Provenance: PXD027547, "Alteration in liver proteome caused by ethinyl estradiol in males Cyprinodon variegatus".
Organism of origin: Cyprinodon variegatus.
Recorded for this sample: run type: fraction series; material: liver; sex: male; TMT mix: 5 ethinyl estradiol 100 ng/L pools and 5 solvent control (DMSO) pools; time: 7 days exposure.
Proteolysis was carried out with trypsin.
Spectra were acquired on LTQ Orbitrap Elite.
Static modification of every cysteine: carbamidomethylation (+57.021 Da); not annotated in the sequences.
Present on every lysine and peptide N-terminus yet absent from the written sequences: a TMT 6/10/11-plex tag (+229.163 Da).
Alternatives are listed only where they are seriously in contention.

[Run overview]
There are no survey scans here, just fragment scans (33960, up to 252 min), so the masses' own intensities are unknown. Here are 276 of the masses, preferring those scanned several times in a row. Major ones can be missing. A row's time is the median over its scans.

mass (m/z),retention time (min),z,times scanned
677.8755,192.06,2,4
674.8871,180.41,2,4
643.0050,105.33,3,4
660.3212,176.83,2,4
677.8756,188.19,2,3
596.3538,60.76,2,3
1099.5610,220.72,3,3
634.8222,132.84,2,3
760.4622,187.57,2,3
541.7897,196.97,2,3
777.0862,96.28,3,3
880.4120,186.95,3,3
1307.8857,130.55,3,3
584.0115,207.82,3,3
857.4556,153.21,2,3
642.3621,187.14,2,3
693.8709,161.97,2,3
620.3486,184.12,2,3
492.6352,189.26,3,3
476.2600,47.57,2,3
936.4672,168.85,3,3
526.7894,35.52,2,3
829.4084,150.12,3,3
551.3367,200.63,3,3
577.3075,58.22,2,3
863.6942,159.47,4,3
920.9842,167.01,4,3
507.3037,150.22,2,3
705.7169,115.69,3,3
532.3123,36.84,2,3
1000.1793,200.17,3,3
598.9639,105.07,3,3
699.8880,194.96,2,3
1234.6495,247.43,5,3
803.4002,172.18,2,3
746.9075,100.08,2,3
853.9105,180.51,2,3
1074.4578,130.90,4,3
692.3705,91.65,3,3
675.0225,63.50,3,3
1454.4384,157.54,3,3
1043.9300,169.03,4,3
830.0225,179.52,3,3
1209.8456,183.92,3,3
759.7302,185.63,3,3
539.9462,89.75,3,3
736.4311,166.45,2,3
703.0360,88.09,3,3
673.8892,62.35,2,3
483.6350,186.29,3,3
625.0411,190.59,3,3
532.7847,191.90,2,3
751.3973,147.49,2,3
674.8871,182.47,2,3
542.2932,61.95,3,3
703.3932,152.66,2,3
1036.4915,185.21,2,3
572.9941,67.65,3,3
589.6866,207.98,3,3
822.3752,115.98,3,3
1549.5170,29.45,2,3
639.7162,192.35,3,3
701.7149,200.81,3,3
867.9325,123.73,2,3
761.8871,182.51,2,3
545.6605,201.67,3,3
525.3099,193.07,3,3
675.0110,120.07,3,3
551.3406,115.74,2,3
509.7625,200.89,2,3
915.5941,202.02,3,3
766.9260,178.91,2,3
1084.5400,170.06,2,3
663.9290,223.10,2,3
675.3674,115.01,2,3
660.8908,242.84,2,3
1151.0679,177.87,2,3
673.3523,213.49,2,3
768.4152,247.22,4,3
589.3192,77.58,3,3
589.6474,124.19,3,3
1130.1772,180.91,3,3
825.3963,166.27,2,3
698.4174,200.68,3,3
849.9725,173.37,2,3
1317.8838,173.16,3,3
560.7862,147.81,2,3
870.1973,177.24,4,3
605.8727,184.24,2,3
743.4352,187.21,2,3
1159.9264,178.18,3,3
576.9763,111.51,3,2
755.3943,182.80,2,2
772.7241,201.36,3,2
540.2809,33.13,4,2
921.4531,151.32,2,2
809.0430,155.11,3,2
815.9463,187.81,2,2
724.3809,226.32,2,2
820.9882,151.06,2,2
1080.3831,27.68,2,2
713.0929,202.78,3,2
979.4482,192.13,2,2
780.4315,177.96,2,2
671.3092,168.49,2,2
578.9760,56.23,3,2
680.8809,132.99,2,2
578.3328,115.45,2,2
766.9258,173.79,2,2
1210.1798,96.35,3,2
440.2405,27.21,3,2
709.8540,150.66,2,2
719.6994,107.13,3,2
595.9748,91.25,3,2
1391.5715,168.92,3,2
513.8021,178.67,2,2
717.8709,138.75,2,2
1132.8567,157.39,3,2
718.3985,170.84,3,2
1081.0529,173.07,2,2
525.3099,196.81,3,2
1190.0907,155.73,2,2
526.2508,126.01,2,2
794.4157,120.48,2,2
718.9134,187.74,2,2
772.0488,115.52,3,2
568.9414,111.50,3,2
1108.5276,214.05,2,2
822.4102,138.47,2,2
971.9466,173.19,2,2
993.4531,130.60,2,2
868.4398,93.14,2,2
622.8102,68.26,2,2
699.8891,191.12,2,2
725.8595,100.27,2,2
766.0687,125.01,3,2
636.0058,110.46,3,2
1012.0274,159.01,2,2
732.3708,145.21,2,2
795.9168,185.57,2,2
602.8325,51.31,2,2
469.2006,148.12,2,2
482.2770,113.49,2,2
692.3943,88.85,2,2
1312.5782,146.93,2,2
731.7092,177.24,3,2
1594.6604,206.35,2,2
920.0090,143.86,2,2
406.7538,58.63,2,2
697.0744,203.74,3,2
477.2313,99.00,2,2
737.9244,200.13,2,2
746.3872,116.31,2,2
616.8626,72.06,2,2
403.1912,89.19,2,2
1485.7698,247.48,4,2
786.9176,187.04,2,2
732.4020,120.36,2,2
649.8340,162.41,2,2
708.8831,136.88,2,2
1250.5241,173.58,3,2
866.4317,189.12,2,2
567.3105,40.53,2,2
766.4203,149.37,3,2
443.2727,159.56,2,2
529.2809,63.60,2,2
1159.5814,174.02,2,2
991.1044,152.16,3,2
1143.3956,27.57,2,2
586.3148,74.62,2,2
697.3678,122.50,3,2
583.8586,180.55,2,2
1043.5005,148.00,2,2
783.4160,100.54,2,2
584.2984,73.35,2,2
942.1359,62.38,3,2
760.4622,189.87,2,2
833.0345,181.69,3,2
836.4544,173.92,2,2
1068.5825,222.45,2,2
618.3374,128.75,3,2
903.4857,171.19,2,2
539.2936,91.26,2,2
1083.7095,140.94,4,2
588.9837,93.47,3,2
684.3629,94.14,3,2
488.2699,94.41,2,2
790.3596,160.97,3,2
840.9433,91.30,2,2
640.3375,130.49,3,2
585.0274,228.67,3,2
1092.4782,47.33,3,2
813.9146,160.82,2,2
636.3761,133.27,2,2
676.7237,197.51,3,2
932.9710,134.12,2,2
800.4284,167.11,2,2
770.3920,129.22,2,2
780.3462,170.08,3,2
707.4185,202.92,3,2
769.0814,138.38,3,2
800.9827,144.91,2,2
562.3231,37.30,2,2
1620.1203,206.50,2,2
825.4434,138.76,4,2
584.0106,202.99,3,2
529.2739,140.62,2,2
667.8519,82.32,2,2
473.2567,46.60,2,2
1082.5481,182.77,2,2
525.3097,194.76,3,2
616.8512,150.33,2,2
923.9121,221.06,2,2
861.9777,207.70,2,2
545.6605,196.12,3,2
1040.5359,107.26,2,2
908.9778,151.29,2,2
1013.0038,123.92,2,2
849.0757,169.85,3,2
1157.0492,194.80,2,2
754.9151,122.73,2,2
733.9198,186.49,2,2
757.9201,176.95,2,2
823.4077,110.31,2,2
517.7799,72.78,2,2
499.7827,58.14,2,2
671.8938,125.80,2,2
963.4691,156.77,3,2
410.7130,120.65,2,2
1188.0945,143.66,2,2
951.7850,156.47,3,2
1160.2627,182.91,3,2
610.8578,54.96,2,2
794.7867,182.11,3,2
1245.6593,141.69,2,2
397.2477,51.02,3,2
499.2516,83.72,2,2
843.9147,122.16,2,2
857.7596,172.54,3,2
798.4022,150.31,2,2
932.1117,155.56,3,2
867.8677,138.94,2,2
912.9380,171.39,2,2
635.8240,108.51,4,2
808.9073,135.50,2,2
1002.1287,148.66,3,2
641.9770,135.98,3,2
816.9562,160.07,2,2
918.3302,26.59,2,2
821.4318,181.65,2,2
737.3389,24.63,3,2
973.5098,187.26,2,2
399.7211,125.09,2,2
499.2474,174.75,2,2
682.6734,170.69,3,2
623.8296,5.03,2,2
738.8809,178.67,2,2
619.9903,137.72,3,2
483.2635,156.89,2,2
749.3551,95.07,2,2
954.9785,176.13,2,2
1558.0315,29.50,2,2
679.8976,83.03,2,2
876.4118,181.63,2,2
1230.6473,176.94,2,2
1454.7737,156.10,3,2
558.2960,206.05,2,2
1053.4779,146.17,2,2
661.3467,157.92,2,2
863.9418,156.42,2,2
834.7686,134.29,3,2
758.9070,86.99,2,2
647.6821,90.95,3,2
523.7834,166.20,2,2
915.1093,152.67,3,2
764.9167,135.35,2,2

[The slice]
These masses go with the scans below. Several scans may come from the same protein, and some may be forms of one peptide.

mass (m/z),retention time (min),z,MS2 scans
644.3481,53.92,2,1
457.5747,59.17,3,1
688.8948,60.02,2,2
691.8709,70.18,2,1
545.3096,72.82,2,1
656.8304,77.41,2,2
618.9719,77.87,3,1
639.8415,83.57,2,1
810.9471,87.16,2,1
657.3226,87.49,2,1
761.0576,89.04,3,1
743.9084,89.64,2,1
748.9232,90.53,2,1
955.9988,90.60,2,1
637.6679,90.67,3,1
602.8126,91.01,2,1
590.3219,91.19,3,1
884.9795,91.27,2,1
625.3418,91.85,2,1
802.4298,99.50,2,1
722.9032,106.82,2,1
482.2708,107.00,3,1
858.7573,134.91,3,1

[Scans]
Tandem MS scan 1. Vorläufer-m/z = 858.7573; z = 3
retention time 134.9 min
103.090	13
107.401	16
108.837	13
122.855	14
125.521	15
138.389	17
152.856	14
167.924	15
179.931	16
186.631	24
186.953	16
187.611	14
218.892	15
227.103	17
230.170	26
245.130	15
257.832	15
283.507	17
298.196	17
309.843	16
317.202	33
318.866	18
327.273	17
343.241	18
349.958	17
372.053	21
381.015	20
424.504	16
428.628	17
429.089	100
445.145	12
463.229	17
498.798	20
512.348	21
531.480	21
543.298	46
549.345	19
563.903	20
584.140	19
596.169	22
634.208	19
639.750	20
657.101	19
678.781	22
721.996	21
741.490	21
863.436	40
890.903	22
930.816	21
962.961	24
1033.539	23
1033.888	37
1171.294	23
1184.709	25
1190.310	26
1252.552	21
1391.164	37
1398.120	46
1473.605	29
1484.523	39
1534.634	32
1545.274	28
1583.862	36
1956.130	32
Shortlist:
#1 SPEPESSPTDDGLGLSMSLAQAR	60%
From: Na(+)/H(+) exchange regulatory cofactor NHE-RF (A0A3Q2GJW4), if the peptide is right
Annotated peaks:
mz,ion
187.611,y3++
230.170,intact tag
317.202,b1
543.298,b3
863.436,y8
1033.539,y10

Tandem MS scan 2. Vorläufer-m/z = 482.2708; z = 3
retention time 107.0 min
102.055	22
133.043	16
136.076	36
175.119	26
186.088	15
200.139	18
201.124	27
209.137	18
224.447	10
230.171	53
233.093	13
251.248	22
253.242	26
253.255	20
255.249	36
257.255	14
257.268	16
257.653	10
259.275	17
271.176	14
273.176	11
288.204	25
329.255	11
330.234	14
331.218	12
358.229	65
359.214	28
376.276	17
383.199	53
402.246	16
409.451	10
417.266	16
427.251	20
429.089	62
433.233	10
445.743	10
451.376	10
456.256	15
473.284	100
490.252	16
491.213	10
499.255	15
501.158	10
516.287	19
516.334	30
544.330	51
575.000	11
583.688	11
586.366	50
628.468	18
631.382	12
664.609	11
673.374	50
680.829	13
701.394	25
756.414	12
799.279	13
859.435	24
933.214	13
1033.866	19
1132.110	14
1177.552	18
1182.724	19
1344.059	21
Shortlist:
#1 QSVEADIANLR	99%
From: Si:ch211-156l18.7 (A0A3Q2EF51)
Annotated peaks:
mz,ion
102.055,imm E
175.119,y1
230.171,intact tag
271.176,y2-NH3
288.204,y2
330.234,a1
358.229,b1
402.246,y3
417.266,a2
427.251,b2-H2O
456.256,y4-NH3
473.284,y4
516.334,a3
544.330,b3
586.366,y5
673.374,b4
701.394,y6
859.435,b6

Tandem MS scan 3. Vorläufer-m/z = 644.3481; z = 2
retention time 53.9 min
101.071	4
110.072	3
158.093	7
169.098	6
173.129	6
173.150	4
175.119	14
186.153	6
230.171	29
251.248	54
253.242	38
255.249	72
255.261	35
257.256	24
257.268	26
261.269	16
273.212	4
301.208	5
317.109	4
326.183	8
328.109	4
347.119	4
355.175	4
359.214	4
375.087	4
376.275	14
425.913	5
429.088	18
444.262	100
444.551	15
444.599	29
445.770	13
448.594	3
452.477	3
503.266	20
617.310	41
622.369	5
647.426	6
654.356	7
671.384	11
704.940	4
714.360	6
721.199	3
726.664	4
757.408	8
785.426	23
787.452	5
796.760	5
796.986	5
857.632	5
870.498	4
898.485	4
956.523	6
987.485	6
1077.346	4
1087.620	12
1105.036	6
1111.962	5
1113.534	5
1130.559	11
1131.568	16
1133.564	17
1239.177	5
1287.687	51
Shortlist:
#1 ASDNPALQSR	99%
From: peptidylprolyl isomerase (A0A3Q2EB14)
Annotated peaks:
mz,ion
101.071,imm Q
158.093,y1-NH3
175.119,y1
230.171,intact tag
273.212,a1
301.208,b1
503.266,b3
617.310,b4
654.356,y6-NH3
671.384,y6
714.360,b5
785.426,y7
898.485,b7
987.485,y9
1287.687,precursor

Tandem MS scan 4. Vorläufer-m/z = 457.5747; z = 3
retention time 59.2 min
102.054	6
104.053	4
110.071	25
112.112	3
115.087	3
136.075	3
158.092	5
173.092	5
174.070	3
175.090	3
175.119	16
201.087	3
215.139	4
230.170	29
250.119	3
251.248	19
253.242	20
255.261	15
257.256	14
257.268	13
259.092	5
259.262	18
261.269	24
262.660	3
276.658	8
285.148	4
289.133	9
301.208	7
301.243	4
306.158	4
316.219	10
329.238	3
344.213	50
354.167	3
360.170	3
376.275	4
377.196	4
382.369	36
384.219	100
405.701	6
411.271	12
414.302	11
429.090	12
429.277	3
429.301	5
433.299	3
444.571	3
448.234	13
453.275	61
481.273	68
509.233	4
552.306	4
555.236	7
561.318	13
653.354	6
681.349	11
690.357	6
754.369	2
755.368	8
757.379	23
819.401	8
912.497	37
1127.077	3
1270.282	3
Shortlist:
#1 NHAEELAAMR	99%
From: Si:ch211-156l18.7 (A0A3Q2EF51)
Annotated peaks:
mz,ion
102.054,imm E
104.053,imm M
110.071,imm H
158.092,y1-NH3
175.119,y1
230.170,intact tag
276.658,b3++
289.133,y2-NH3
306.158,y2
316.219,a1
344.213,b1
360.170,y3-NH3
377.196,y3
405.701,b5++
448.234,y4
453.275,a2
481.273,b2
552.306,b3
561.318,y5
653.354,a4
681.349,b4
690.357,y6
819.401,y7

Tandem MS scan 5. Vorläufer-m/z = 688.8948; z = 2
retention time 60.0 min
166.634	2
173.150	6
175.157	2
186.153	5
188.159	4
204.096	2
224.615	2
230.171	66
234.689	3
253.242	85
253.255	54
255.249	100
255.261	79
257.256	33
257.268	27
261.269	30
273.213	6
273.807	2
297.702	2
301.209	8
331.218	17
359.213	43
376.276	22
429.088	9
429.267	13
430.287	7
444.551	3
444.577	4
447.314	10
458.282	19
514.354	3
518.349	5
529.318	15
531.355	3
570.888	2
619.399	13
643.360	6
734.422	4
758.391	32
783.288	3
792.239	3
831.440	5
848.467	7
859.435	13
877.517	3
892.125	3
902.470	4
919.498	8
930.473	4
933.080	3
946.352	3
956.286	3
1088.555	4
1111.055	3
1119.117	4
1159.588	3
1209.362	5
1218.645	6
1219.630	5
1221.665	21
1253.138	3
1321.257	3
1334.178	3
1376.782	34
Shortlist:
#1 EVANDTAAK	99%
From: Brain abundant, membrane attached signal protein 1 (A0A3Q2E2R3)
Annotated peaks:
mz,ion
230.171,intact tag
331.218,a1
359.213,b1
376.276,y1
430.287,a2
447.314,y2
458.282,b2
518.349,y3
529.318,b3
619.399,y4
643.360,b4
734.422,y5
758.391,b5
831.440,y6-NH3
848.467,y6
859.435,b6
902.470,y7-NH3
919.498,y7
930.473,b7
1376.782,precursor

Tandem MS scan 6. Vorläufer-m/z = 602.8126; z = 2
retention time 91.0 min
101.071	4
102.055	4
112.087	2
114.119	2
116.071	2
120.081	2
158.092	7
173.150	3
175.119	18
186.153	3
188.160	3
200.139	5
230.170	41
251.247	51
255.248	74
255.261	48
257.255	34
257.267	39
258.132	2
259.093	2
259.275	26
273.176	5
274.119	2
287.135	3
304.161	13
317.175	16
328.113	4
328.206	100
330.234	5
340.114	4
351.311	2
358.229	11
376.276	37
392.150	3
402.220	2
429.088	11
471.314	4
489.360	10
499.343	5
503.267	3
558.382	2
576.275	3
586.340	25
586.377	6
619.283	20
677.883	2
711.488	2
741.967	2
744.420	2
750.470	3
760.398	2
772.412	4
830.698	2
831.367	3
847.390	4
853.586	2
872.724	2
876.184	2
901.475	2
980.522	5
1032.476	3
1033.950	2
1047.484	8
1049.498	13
Shortlist:
#1 QLDWEER	75%
From: Ceramide synthase 5 (A0A3Q2D2E6), if the peptide is right
Annotated peaks:
mz,ion
101.071,imm Q
102.055,imm E
112.087,imm R-NH3
158.092,y1-NH3
175.119,y1
230.170,intact tag
287.135,y2-NH3
304.161,y2
330.234,a1
358.229,b1
471.314,b2
586.340,b3
619.283,y4
744.420,a4
772.412,b4
847.390,y6

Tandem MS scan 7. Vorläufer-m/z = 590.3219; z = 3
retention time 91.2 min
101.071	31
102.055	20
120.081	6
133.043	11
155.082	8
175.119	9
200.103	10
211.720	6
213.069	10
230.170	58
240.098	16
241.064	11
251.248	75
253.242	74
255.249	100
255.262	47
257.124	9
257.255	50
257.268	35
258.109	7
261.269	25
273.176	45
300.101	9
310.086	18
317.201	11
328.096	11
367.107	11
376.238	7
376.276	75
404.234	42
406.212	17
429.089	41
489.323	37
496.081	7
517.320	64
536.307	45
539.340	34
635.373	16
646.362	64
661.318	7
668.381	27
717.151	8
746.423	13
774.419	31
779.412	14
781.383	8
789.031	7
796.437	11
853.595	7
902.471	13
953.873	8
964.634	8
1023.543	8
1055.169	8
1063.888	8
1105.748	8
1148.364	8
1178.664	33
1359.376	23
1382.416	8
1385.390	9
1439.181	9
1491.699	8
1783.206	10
Shortlist:
#1 SSIEQQAQEYK	99%
From: Si:ch211-156l18.7 (A0A3Q2EF51)
Annotated peaks:
mz,ion
101.071,imm Q
102.055,imm E
230.170,intact tag
317.201,b1
376.238,a2
376.276,y1
404.234,b2
489.323,a3
517.320,b3
539.340,y2
646.362,b4
668.381,y3
746.423,a5
774.419,b5
779.412,y4-NH3
796.437,y4
902.471,b6

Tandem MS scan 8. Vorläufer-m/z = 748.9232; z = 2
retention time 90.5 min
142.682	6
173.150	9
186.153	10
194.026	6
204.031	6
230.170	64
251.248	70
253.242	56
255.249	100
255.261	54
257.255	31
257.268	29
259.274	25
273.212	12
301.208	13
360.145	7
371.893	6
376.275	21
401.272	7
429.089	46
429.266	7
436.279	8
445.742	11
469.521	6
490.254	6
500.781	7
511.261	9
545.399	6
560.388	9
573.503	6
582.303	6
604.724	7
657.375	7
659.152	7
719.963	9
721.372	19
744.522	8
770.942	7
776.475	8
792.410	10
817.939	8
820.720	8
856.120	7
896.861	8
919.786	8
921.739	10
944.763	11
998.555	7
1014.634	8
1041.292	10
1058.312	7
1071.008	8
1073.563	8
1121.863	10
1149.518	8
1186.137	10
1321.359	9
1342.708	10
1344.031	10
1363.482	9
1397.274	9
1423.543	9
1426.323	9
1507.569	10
Shortlist:
#1 AQYEAITDK	90%
From: Si:ch211-156l18.7 (A0A3Q2EF51)
Annotated peaks:
mz,ion
230.170,intact tag
273.212,a1
301.208,b1
376.275,y1
401.272,a2
429.266,b2
721.372,b4
776.475,y5
792.410,b5

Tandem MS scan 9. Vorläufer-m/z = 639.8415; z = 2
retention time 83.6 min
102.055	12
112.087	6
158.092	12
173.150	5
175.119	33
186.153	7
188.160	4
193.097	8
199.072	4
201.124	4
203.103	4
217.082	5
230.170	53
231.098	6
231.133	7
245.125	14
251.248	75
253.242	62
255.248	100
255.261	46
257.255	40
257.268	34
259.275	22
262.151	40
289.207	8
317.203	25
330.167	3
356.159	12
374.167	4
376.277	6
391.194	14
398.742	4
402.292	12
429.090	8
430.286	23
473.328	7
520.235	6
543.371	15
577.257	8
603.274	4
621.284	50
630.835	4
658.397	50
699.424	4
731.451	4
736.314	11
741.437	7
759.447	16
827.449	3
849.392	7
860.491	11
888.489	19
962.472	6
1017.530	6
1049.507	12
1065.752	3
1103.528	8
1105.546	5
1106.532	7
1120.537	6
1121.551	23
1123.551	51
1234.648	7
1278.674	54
Shortlist:
#1 SLLDTEESR	99%
From: Si:ch211-156l18.7 (A0A3Q2EF51)
Annotated peaks:
mz,ion
102.055,imm E
112.087,imm R-NH3
158.092,y1-NH3
175.119,y1
230.170,intact tag
245.125,y2-NH3
262.151,y2
289.207,a1
317.203,b1
330.167,internal LDT
374.167,y3-NH3
391.194,y3
402.292,a2
430.286,b2
520.235,y4
543.371,b3
603.274,y5-H2O
621.284,y5
630.835,precursor-H2O++
658.397,b4
731.451,a5
736.314,y6
741.437,b5-H2O
759.447,b5
849.392,y7
860.491,a6
888.489,b6
962.472,y8
1017.530,b7
1278.674,precursor

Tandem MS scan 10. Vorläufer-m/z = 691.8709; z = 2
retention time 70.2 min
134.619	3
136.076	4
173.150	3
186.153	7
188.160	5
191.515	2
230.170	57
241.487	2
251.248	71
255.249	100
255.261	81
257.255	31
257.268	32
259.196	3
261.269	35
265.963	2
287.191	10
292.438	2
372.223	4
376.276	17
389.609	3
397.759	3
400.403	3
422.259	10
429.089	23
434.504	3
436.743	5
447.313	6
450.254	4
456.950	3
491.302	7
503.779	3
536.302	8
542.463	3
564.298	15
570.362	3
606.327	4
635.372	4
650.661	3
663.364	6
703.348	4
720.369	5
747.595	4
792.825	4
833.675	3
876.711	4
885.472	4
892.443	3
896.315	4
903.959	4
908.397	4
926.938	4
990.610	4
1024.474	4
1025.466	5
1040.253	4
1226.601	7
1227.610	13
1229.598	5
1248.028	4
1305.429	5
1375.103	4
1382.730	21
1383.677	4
Shortlist:
#1 GYNVNDDK	90%
From: Brain abundant, membrane attached signal protein 1 (A0A3Q2E2R3)
Annotated peaks:
mz,ion
136.076,imm Y
230.170,intact tag
259.196,a1
287.191,b1
376.276,y1
422.259,a2
450.254,b2
491.302,y2
536.302,a3
564.298,b3
606.327,y3
635.372,a4
663.364,b4
703.348,y4-NH3
720.369,y4
892.443,b6
1382.730,precursor

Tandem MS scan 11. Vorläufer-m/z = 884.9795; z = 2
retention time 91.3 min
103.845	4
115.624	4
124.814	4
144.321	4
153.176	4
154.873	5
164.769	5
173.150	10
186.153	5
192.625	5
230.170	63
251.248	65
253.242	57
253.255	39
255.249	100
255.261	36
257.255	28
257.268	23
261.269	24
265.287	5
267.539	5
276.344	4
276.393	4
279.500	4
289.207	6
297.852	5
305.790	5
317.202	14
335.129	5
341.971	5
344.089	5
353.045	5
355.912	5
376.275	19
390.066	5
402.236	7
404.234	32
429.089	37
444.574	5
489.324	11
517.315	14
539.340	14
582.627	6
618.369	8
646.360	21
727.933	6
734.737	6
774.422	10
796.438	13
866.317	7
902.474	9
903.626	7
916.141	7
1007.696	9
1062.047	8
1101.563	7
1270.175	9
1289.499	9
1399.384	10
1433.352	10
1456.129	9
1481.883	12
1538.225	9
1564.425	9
The same neutral mass as scan 7, at another charge and at about the same time. The peaks in common include that scan's b2, b3, b4, b5, b6, y1, y2 and y4.
Shortlist:
#1 SSIEQQAQEYK	99%
From: Si:ch211-156l18.7 (A0A3Q2EF51)
Annotated peaks:
mz,ion
230.170,intact tag
289.207,a1
317.202,b1
376.275,y1
404.234,b2
489.324,a3
517.315,b3
539.340,y2
618.369,a4
646.360,b4
774.422,b5
796.438,y4
902.474,b6
1101.563,b8

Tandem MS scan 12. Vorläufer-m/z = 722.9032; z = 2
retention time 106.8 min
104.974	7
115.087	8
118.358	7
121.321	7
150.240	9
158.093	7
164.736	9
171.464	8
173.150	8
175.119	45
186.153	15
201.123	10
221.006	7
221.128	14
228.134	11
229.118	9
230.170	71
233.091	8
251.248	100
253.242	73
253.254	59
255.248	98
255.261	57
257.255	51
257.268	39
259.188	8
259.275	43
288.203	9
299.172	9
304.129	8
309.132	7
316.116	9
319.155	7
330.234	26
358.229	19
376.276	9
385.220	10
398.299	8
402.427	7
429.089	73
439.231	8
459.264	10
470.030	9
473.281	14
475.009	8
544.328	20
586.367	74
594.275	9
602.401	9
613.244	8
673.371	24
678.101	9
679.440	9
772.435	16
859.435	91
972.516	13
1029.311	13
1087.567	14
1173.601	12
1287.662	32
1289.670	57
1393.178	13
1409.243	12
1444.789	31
Same neutral mass as scan 2, in a different charge state and at about the same time. Shared peaks include that scan's b1, b3, b4, b6, y1, y2, y4 and y5.
Shortlist:
#1 QSVEADIANLR	99%
From: Si:ch211-156l18.7 (A0A3Q2EF51)
Annotated peaks:
mz,ion
158.093,y1-NH3
175.119,y1
230.170,intact tag
288.203,y2
299.172,internal IAN
316.116,internal EAD
330.234,a1
358.229,b1
385.220,y3-NH3
473.281,y4
544.328,b3
586.367,y5
673.371,b4
772.435,y7
859.435,b6
972.516,b7
1087.567,y10
1444.789,precursor

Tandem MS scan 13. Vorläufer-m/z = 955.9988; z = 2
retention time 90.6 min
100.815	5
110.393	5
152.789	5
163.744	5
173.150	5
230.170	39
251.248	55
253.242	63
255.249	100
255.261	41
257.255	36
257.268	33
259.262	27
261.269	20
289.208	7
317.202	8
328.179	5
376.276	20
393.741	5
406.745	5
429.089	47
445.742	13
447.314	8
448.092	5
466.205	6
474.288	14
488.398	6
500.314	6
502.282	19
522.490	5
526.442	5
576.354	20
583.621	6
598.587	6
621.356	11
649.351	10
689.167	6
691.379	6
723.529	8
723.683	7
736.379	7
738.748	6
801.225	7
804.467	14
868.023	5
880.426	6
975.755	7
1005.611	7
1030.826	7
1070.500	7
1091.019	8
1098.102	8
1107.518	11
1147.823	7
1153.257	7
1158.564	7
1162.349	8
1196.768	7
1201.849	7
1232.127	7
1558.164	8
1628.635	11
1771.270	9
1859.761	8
Shortlist:
#1 SGQFSQQDIDEAK	99%
From: Presequence protease, mitochondrial (A0A3Q2GDE1)
Annotated peaks:
mz,ion
230.170,intact tag
289.208,a1
317.202,b1
376.276,y1
447.314,y2
474.288,a3
502.282,b3
576.354,y3
621.356,a4
649.351,b4
691.379,y4
736.379,b5
804.467,y5
1107.518,b8

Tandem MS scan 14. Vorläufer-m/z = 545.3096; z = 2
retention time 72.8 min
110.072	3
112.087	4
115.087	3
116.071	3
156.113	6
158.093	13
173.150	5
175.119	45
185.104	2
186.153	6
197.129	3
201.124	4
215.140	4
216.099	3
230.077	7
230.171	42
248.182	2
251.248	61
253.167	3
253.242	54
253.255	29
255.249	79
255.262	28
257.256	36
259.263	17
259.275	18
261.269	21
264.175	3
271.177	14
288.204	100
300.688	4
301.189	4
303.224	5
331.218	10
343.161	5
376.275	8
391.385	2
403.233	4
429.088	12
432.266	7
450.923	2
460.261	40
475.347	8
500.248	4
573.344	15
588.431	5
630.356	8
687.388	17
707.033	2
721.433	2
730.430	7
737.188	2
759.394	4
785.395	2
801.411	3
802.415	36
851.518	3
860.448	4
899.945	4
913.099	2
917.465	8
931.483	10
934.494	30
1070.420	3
Shortlist:
#1 TEINDLR	99%
From: Si:ch211-156l18.7 (A0A3Q2EF51)
Annotated peaks:
mz,ion
112.087,imm R-NH3
158.093,y1-NH3
175.119,y1
230.171,intact tag
271.177,y2-NH3
288.204,y2
303.224,a1
331.218,b1
343.161,internal IND
403.233,y3
432.266,a2
460.261,b2
500.248,y4-NH3
573.344,b3
630.356,y5
687.388,b4
759.394,y6
785.395,b5-NH3
802.415,b5

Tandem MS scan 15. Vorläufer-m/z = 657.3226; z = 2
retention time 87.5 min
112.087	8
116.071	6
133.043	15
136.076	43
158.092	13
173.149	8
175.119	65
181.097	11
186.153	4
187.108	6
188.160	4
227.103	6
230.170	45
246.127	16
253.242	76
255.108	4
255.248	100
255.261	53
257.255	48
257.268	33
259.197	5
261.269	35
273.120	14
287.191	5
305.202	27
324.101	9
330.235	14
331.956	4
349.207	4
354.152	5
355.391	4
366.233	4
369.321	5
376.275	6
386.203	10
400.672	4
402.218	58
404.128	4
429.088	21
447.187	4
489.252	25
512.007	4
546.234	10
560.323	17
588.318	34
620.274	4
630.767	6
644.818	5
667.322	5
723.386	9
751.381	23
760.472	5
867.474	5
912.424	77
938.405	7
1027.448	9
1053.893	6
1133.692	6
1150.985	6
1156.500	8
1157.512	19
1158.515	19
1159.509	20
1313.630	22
Shortlist:
#1 GN[+0.9840]SVYCLDR	99%
From: Coatomer subunit alpha (A0A3Q2DRP1)
Annotated peaks:
mz,ion
112.087,imm R-NH3
133.043,imm C(cam)
136.076,imm Y
158.092,y1-NH3
175.119,y1
230.170,intact tag
259.197,a1
273.120,y2-NH3
287.191,b1
386.203,y3-NH3
402.218,b2
489.252,b3
546.234,y4-NH3
560.323,a4
588.318,b4
723.386,a5
751.381,b5
912.424,y7
1027.448,y8
1313.630,precursor

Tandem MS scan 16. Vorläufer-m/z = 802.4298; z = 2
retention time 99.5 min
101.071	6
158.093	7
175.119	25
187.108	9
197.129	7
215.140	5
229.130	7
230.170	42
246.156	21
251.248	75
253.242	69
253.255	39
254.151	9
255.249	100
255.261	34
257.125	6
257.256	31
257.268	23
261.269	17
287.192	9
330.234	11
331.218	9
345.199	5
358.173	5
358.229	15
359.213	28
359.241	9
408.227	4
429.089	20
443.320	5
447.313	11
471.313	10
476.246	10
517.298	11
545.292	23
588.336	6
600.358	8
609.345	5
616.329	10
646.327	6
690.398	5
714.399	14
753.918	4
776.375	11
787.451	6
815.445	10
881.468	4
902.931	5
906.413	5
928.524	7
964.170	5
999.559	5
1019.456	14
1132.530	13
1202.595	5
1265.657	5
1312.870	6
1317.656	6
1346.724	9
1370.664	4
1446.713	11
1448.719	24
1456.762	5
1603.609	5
Shortlist:
#1 GALENTLAETEAR	99%
From: Si:ch211-156l18.7 (A0A3Q2EF51)
Annotated peaks:
mz,ion
158.093,y1-NH3
175.119,y1
229.130,y2-NH3
230.170,intact tag
246.156,y2
287.192,b1
330.234,a2
358.173,y3-NH3
358.229,b2
443.320,a3
471.313,b3
476.246,y4
600.358,b4
714.399,b5
787.451,a6
815.445,b6
928.524,b7
999.559,b8
1317.656,y12

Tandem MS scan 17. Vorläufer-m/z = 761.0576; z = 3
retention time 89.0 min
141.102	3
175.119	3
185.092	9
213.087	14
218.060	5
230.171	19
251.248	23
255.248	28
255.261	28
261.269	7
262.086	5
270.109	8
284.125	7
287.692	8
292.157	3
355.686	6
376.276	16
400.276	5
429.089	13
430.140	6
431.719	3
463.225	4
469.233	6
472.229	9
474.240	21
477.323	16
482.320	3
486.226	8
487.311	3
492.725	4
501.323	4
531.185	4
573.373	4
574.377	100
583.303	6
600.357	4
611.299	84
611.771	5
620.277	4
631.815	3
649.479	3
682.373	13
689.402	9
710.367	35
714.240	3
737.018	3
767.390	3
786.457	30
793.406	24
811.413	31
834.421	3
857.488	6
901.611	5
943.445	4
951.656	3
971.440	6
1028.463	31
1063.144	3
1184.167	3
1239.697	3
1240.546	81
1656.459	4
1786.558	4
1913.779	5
Shortlist:
#1 EDHVTCGPDALAPDPTK	99%
From: Presequence protease, mitochondrial (A0A3Q2GDE1)
Annotated peaks:
mz,ion
185.092,internal PD-CO
213.087,internal PD
218.060,internal CG
230.171,intact tag
262.086,internal TC
270.109,internal GPD
284.125,internal PDA
287.692,y3++
355.686,b4++
376.276,y1
430.140,internal CGPD
474.240,b2
477.323,y2
486.226,b6++
574.377,y3
583.303,a3
611.299,b3
611.771,b9-H2O++
682.373,a4
689.402,y4
710.367,b4
786.457,y5
793.406,b5-H2O
811.413,b5
857.488,y6
943.445,a6
971.440,b6
1028.463,b7
1240.546,b9

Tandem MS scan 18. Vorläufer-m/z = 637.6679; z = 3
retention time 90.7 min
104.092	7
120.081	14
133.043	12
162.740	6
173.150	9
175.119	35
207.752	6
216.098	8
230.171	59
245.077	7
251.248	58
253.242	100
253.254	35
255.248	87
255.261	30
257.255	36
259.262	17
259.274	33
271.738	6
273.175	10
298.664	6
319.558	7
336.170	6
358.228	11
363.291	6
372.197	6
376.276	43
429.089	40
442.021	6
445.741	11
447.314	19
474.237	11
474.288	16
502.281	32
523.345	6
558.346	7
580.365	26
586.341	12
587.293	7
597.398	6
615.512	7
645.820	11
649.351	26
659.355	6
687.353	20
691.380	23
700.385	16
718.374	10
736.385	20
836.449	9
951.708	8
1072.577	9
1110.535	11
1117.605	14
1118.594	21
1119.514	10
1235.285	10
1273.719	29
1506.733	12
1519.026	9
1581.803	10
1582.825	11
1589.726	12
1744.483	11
The same neutral mass as scan 13, at another charge and at about the same time. Shared peaks include scan 13's b3, b4, b5, y1, y2 and y4.
Shortlist:
#1 SGQFSQQDIDEAK	99%
From: Presequence protease, mitochondrial (A0A3Q2GDE1)
Annotated peaks:
mz,ion
120.081,imm F
230.171,intact tag
376.276,y1
447.314,y2
474.288,a3
502.281,b3
558.346,y3-H2O
649.351,b4
691.380,y4
718.374,b5-H2O
736.385,b5

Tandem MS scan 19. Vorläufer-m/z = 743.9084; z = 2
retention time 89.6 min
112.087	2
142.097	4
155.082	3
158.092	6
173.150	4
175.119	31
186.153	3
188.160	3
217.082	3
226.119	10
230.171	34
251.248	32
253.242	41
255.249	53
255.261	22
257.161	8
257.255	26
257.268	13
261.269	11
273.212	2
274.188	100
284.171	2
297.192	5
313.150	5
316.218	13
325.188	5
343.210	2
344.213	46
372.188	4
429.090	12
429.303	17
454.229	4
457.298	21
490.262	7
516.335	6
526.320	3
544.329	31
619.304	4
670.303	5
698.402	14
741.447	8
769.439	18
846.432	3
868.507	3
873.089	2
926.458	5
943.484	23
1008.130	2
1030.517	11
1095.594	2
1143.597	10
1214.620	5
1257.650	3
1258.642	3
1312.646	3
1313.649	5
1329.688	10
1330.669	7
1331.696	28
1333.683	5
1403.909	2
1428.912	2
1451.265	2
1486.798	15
Shortlist:
#1 NLSPGAVETDVR	99%
From: Coatomer subunit alpha (A0A3Q2DRP1)
Annotated peaks:
mz,ion
112.087,imm R-NH3
155.082,internal PG
158.092,y1-NH3
175.119,y1
217.082,internal TD
226.119,internal PGA
230.171,intact tag
257.161,y2-NH3
274.188,y2
313.150,internal SPGA
316.218,a1
325.188,internal PGAV
344.213,b1
372.188,y3-NH3
429.303,a2
454.229,internal PGAVE
457.298,b2
490.262,y4
516.335,a3
526.320,b3-H2O
544.329,b3
619.304,y5
698.402,b5
741.447,a6
769.439,b6
846.432,y8
868.507,b7
926.458,y9-NH3
943.484,y9
1030.517,y10
1143.597,y11
1486.798,precursor

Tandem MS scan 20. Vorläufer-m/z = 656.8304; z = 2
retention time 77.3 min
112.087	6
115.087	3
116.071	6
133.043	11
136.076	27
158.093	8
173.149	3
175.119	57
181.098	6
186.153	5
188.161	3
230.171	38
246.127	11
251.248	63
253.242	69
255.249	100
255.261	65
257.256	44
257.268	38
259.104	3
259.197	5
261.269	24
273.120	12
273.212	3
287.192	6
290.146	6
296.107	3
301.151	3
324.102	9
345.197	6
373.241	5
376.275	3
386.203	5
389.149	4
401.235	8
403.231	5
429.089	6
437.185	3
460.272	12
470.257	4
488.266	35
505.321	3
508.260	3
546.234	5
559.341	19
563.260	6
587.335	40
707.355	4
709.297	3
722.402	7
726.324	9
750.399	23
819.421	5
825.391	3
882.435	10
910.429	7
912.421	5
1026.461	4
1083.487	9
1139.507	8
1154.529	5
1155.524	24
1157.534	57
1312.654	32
Against scan 15, the neutral mass is about 0.98 Da lighter. The peaks in common include scan 15's b1, y1 and y7. Shifted by that mass: scan 15's b2 to 401.235, b3 to 488.266, b4 to 587.335, b5 to 750.399, y8 to 1026.461.
Shortlist:
#1 GNSVYCLDR	99%
From: Coatomer subunit alpha (A0A3Q2DRP1)
Annotated peaks:
mz,ion
112.087,imm R-NH3
133.043,imm C(cam)
136.076,imm Y
158.093,y1-NH3
175.119,y1
230.171,intact tag
259.197,a1
273.120,y2-NH3
287.192,b1
290.146,y2
301.151,internal NSV
373.241,a2
386.203,y3-NH3
389.149,internal CLD
401.235,b2
403.231,y3
437.185,internal YCL
460.272,a3
470.257,b3-H2O
488.266,b3
546.234,y4-NH3
559.341,a4
563.260,y4
587.335,b4
709.297,y5-NH3
722.402,a5
726.324,y5
750.399,b5
825.391,y6
882.435,a6
910.429,b6
912.421,y7
1026.461,y8
1312.654,precursor

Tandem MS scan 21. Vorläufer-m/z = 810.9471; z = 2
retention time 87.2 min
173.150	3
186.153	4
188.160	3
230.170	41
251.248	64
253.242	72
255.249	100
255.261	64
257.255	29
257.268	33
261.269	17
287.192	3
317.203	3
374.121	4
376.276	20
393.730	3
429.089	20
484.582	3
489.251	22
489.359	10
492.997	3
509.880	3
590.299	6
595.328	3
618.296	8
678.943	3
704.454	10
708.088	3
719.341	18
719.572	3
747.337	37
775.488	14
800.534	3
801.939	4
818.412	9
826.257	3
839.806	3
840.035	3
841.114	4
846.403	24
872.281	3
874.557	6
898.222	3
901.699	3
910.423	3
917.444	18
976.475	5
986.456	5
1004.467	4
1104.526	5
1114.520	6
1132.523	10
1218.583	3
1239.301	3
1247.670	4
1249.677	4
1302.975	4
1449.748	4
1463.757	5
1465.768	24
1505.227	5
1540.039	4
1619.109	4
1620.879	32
Shortlist:
#1 GSDEEVASQLK	99%
From: Na(+)/H(+) exchange regulatory cofactor NHE-RF (A0A3Q2GJW4)
Annotated peaks:
mz,ion
230.170,intact tag
287.192,b1
374.121,internal DEE
376.276,y1
489.251,b3
489.359,y2
590.299,a4
618.296,b4
704.454,y4
719.341,a5
747.337,b5
775.488,y5
801.939,precursor-H2O++
818.412,a6
846.403,b6
874.557,y6
917.444,b7
976.475,a8
986.456,b8-H2O
1004.467,b8
1114.520,b9-H2O
1132.523,b9
1247.670,y9
1620.879,precursor

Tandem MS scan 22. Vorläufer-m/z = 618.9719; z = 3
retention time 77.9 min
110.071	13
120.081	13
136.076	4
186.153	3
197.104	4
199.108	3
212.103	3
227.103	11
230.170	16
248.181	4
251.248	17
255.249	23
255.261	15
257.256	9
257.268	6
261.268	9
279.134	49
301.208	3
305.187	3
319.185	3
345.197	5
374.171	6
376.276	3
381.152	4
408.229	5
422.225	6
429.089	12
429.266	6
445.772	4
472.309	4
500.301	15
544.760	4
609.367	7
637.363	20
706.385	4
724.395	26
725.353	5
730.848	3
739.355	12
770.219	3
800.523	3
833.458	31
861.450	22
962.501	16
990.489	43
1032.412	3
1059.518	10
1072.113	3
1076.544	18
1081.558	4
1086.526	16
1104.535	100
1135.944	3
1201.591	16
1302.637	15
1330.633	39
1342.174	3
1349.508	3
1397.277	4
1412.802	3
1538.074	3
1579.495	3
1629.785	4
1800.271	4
Shortlist:
#1 AQAHSHENPEFVPY	99%
From: Cytochrome c oxidase subunit (A0A3Q2E4U5)
Annotated peaks:
mz,ion
110.071,imm H
120.081,imm F
136.076,imm Y
199.108,internal PE-CO
212.103,internal NP
227.103,internal PE
230.170,intact tag
279.134,y2
301.208,b1
319.185,b4++
374.171,internal PEF
381.152,internal HEN
422.225,b6-H2O++
429.266,b2
472.309,a3
500.301,b3
609.367,a4
637.363,b4
706.385,b5-H2O
724.395,b5
730.848,b11-NH3++
739.355,b11++
833.458,a6
861.450,b6
962.501,a7
990.489,b7
1076.544,a8
1086.526,b8-H2O
1104.535,b8
1201.591,b9
1302.637,a10
1330.633,b10

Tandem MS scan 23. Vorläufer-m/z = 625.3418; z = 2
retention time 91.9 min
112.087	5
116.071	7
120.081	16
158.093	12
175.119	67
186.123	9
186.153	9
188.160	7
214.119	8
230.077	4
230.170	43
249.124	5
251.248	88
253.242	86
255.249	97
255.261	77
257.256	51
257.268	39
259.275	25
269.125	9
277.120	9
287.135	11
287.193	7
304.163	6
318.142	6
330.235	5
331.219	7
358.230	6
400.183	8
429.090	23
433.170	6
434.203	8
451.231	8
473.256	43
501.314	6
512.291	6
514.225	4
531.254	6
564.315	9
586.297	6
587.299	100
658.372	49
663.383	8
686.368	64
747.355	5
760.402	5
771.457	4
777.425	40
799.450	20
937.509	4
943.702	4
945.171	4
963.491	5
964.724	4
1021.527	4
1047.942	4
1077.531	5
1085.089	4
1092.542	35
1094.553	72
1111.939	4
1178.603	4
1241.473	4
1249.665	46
Shortlist:
#1 GADNVIFER	99%
From: Phospholipid-transporting ATPase (A0A3Q2GEP9)
Annotated peaks:
mz,ion
112.087,imm R-NH3
120.081,imm F
158.093,y1-NH3
175.119,y1
230.170,intact tag
287.135,y2-NH3
287.193,b1
304.163,y2
330.235,a2
358.230,b2
400.183,internal ADNV
434.203,y3-NH3
451.231,y3
473.256,b3
564.315,y4
587.299,b4
658.372,a5
663.383,y5
686.368,b5
760.402,y6-NH3
771.457,a6
777.425,y6
799.450,b6
963.491,y8

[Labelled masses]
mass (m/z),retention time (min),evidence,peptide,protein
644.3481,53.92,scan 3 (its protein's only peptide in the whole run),ASDNPALQSR,peptidylprolyl isomerase (A0A3Q2EB14) (rests on one peptide)
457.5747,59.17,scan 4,NHAEELAAMR,Si:ch211-156l18.7 (A0A3Q2EF51)
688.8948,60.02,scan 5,EVANDTAAK,"Brain abundant, membrane attached signal protein 1 (A0A3Q2E2R3)"
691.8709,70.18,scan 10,GYNVNDDK,"Brain abundant, membrane attached signal protein 1 (A0A3Q2E2R3)"
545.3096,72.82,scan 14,TEINDLR,Si:ch211-156l18.7 (A0A3Q2EF51)
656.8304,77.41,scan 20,GNSVYCLDR,Coatomer subunit alpha (A0A3Q2DRP1)
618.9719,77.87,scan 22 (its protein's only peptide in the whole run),AQAHSHENPEFVPY,Cytochrome c oxidase subunit (A0A3Q2E4U5) (rests on one peptide)
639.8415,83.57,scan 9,SLLDTEESR,Si:ch211-156l18.7 (A0A3Q2EF51)
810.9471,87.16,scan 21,GSDEEVASQLK,Na(+)/H(+) exchange regulatory cofactor NHE-RF (A0A3Q2GJW4)
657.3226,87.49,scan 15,GN[+0.9840]SVYCLDR,Coatomer subunit alpha (A0A3Q2DRP1)
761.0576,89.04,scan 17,EDHVTCGPDALAPDPTK,"Presequence protease, mitochondrial (A0A3Q2GDE1)"
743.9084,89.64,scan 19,NLSPGAVETDVR,Coatomer subunit alpha (A0A3Q2DRP1)
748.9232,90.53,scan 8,AQYEAITDK,Si:ch211-156l18.7 (A0A3Q2EF51)
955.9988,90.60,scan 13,SGQFSQQDIDEAK,"Presequence protease, mitochondrial (A0A3Q2GDE1)"
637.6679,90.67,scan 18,SGQFSQQDIDEAK,"Presequence protease, mitochondrial (A0A3Q2GDE1)"
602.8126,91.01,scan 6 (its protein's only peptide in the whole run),QLDWEER (uncertain),"Ceramide synthase 5 (A0A3Q2D2E6), if the peptide is right (rests on one peptide)"
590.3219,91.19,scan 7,SSIEQQAQEYK,Si:ch211-156l18.7 (A0A3Q2EF51)
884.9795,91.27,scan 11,SSIEQQAQEYK,Si:ch211-156l18.7 (A0A3Q2EF51)
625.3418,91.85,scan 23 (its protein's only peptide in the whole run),GADNVIFER,Phospholipid-transporting ATPase (A0A3Q2GEP9) (rests on one peptide)
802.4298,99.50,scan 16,GALENTLAETEAR,Si:ch211-156l18.7 (A0A3Q2EF51)
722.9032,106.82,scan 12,QSVEADIANLR,Si:ch211-156l18.7 (A0A3Q2EF51)
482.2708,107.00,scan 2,QSVEADIANLR,Si:ch211-156l18.7 (A0A3Q2EF51)
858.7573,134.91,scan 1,SPEPESSPTDDGLGLSMSLAQAR (uncertain),"Na(+)/H(+) exchange regulatory cofactor NHE-RF (A0A3Q2GJW4), if the peptide is right"

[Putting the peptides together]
- Scans 2, 4, 7, 8, 9, 11, 12, 14 and 16: 7 peptides of Si:ch211-156l18.7 (A0A3Q2EF51). These scans cover residues 160-170, 200-209, 237-245, 277-283, 301-313, 337-347 and 365-373 of its 373 residues.
- Scans 5 and 10: 2 peptides of Brain abundant, membrane attached signal protein 1 (A0A3Q2E2R3). These scans cover residues 11-18 and 52-60 of its 215 residues.
- Scans 13, 17 and 18: 2 peptides of Presequence protease, mitochondrial (A0A3Q2GDE1). These scans cover residues 306-322 and 933-945 of its 1026 residues.
- Scans 15, 19 and 20: 2 peptides of Coatomer subunit alpha (A0A3Q2DRP1). These scans cover residues 171-182 and 575-583 of its 1222 residues.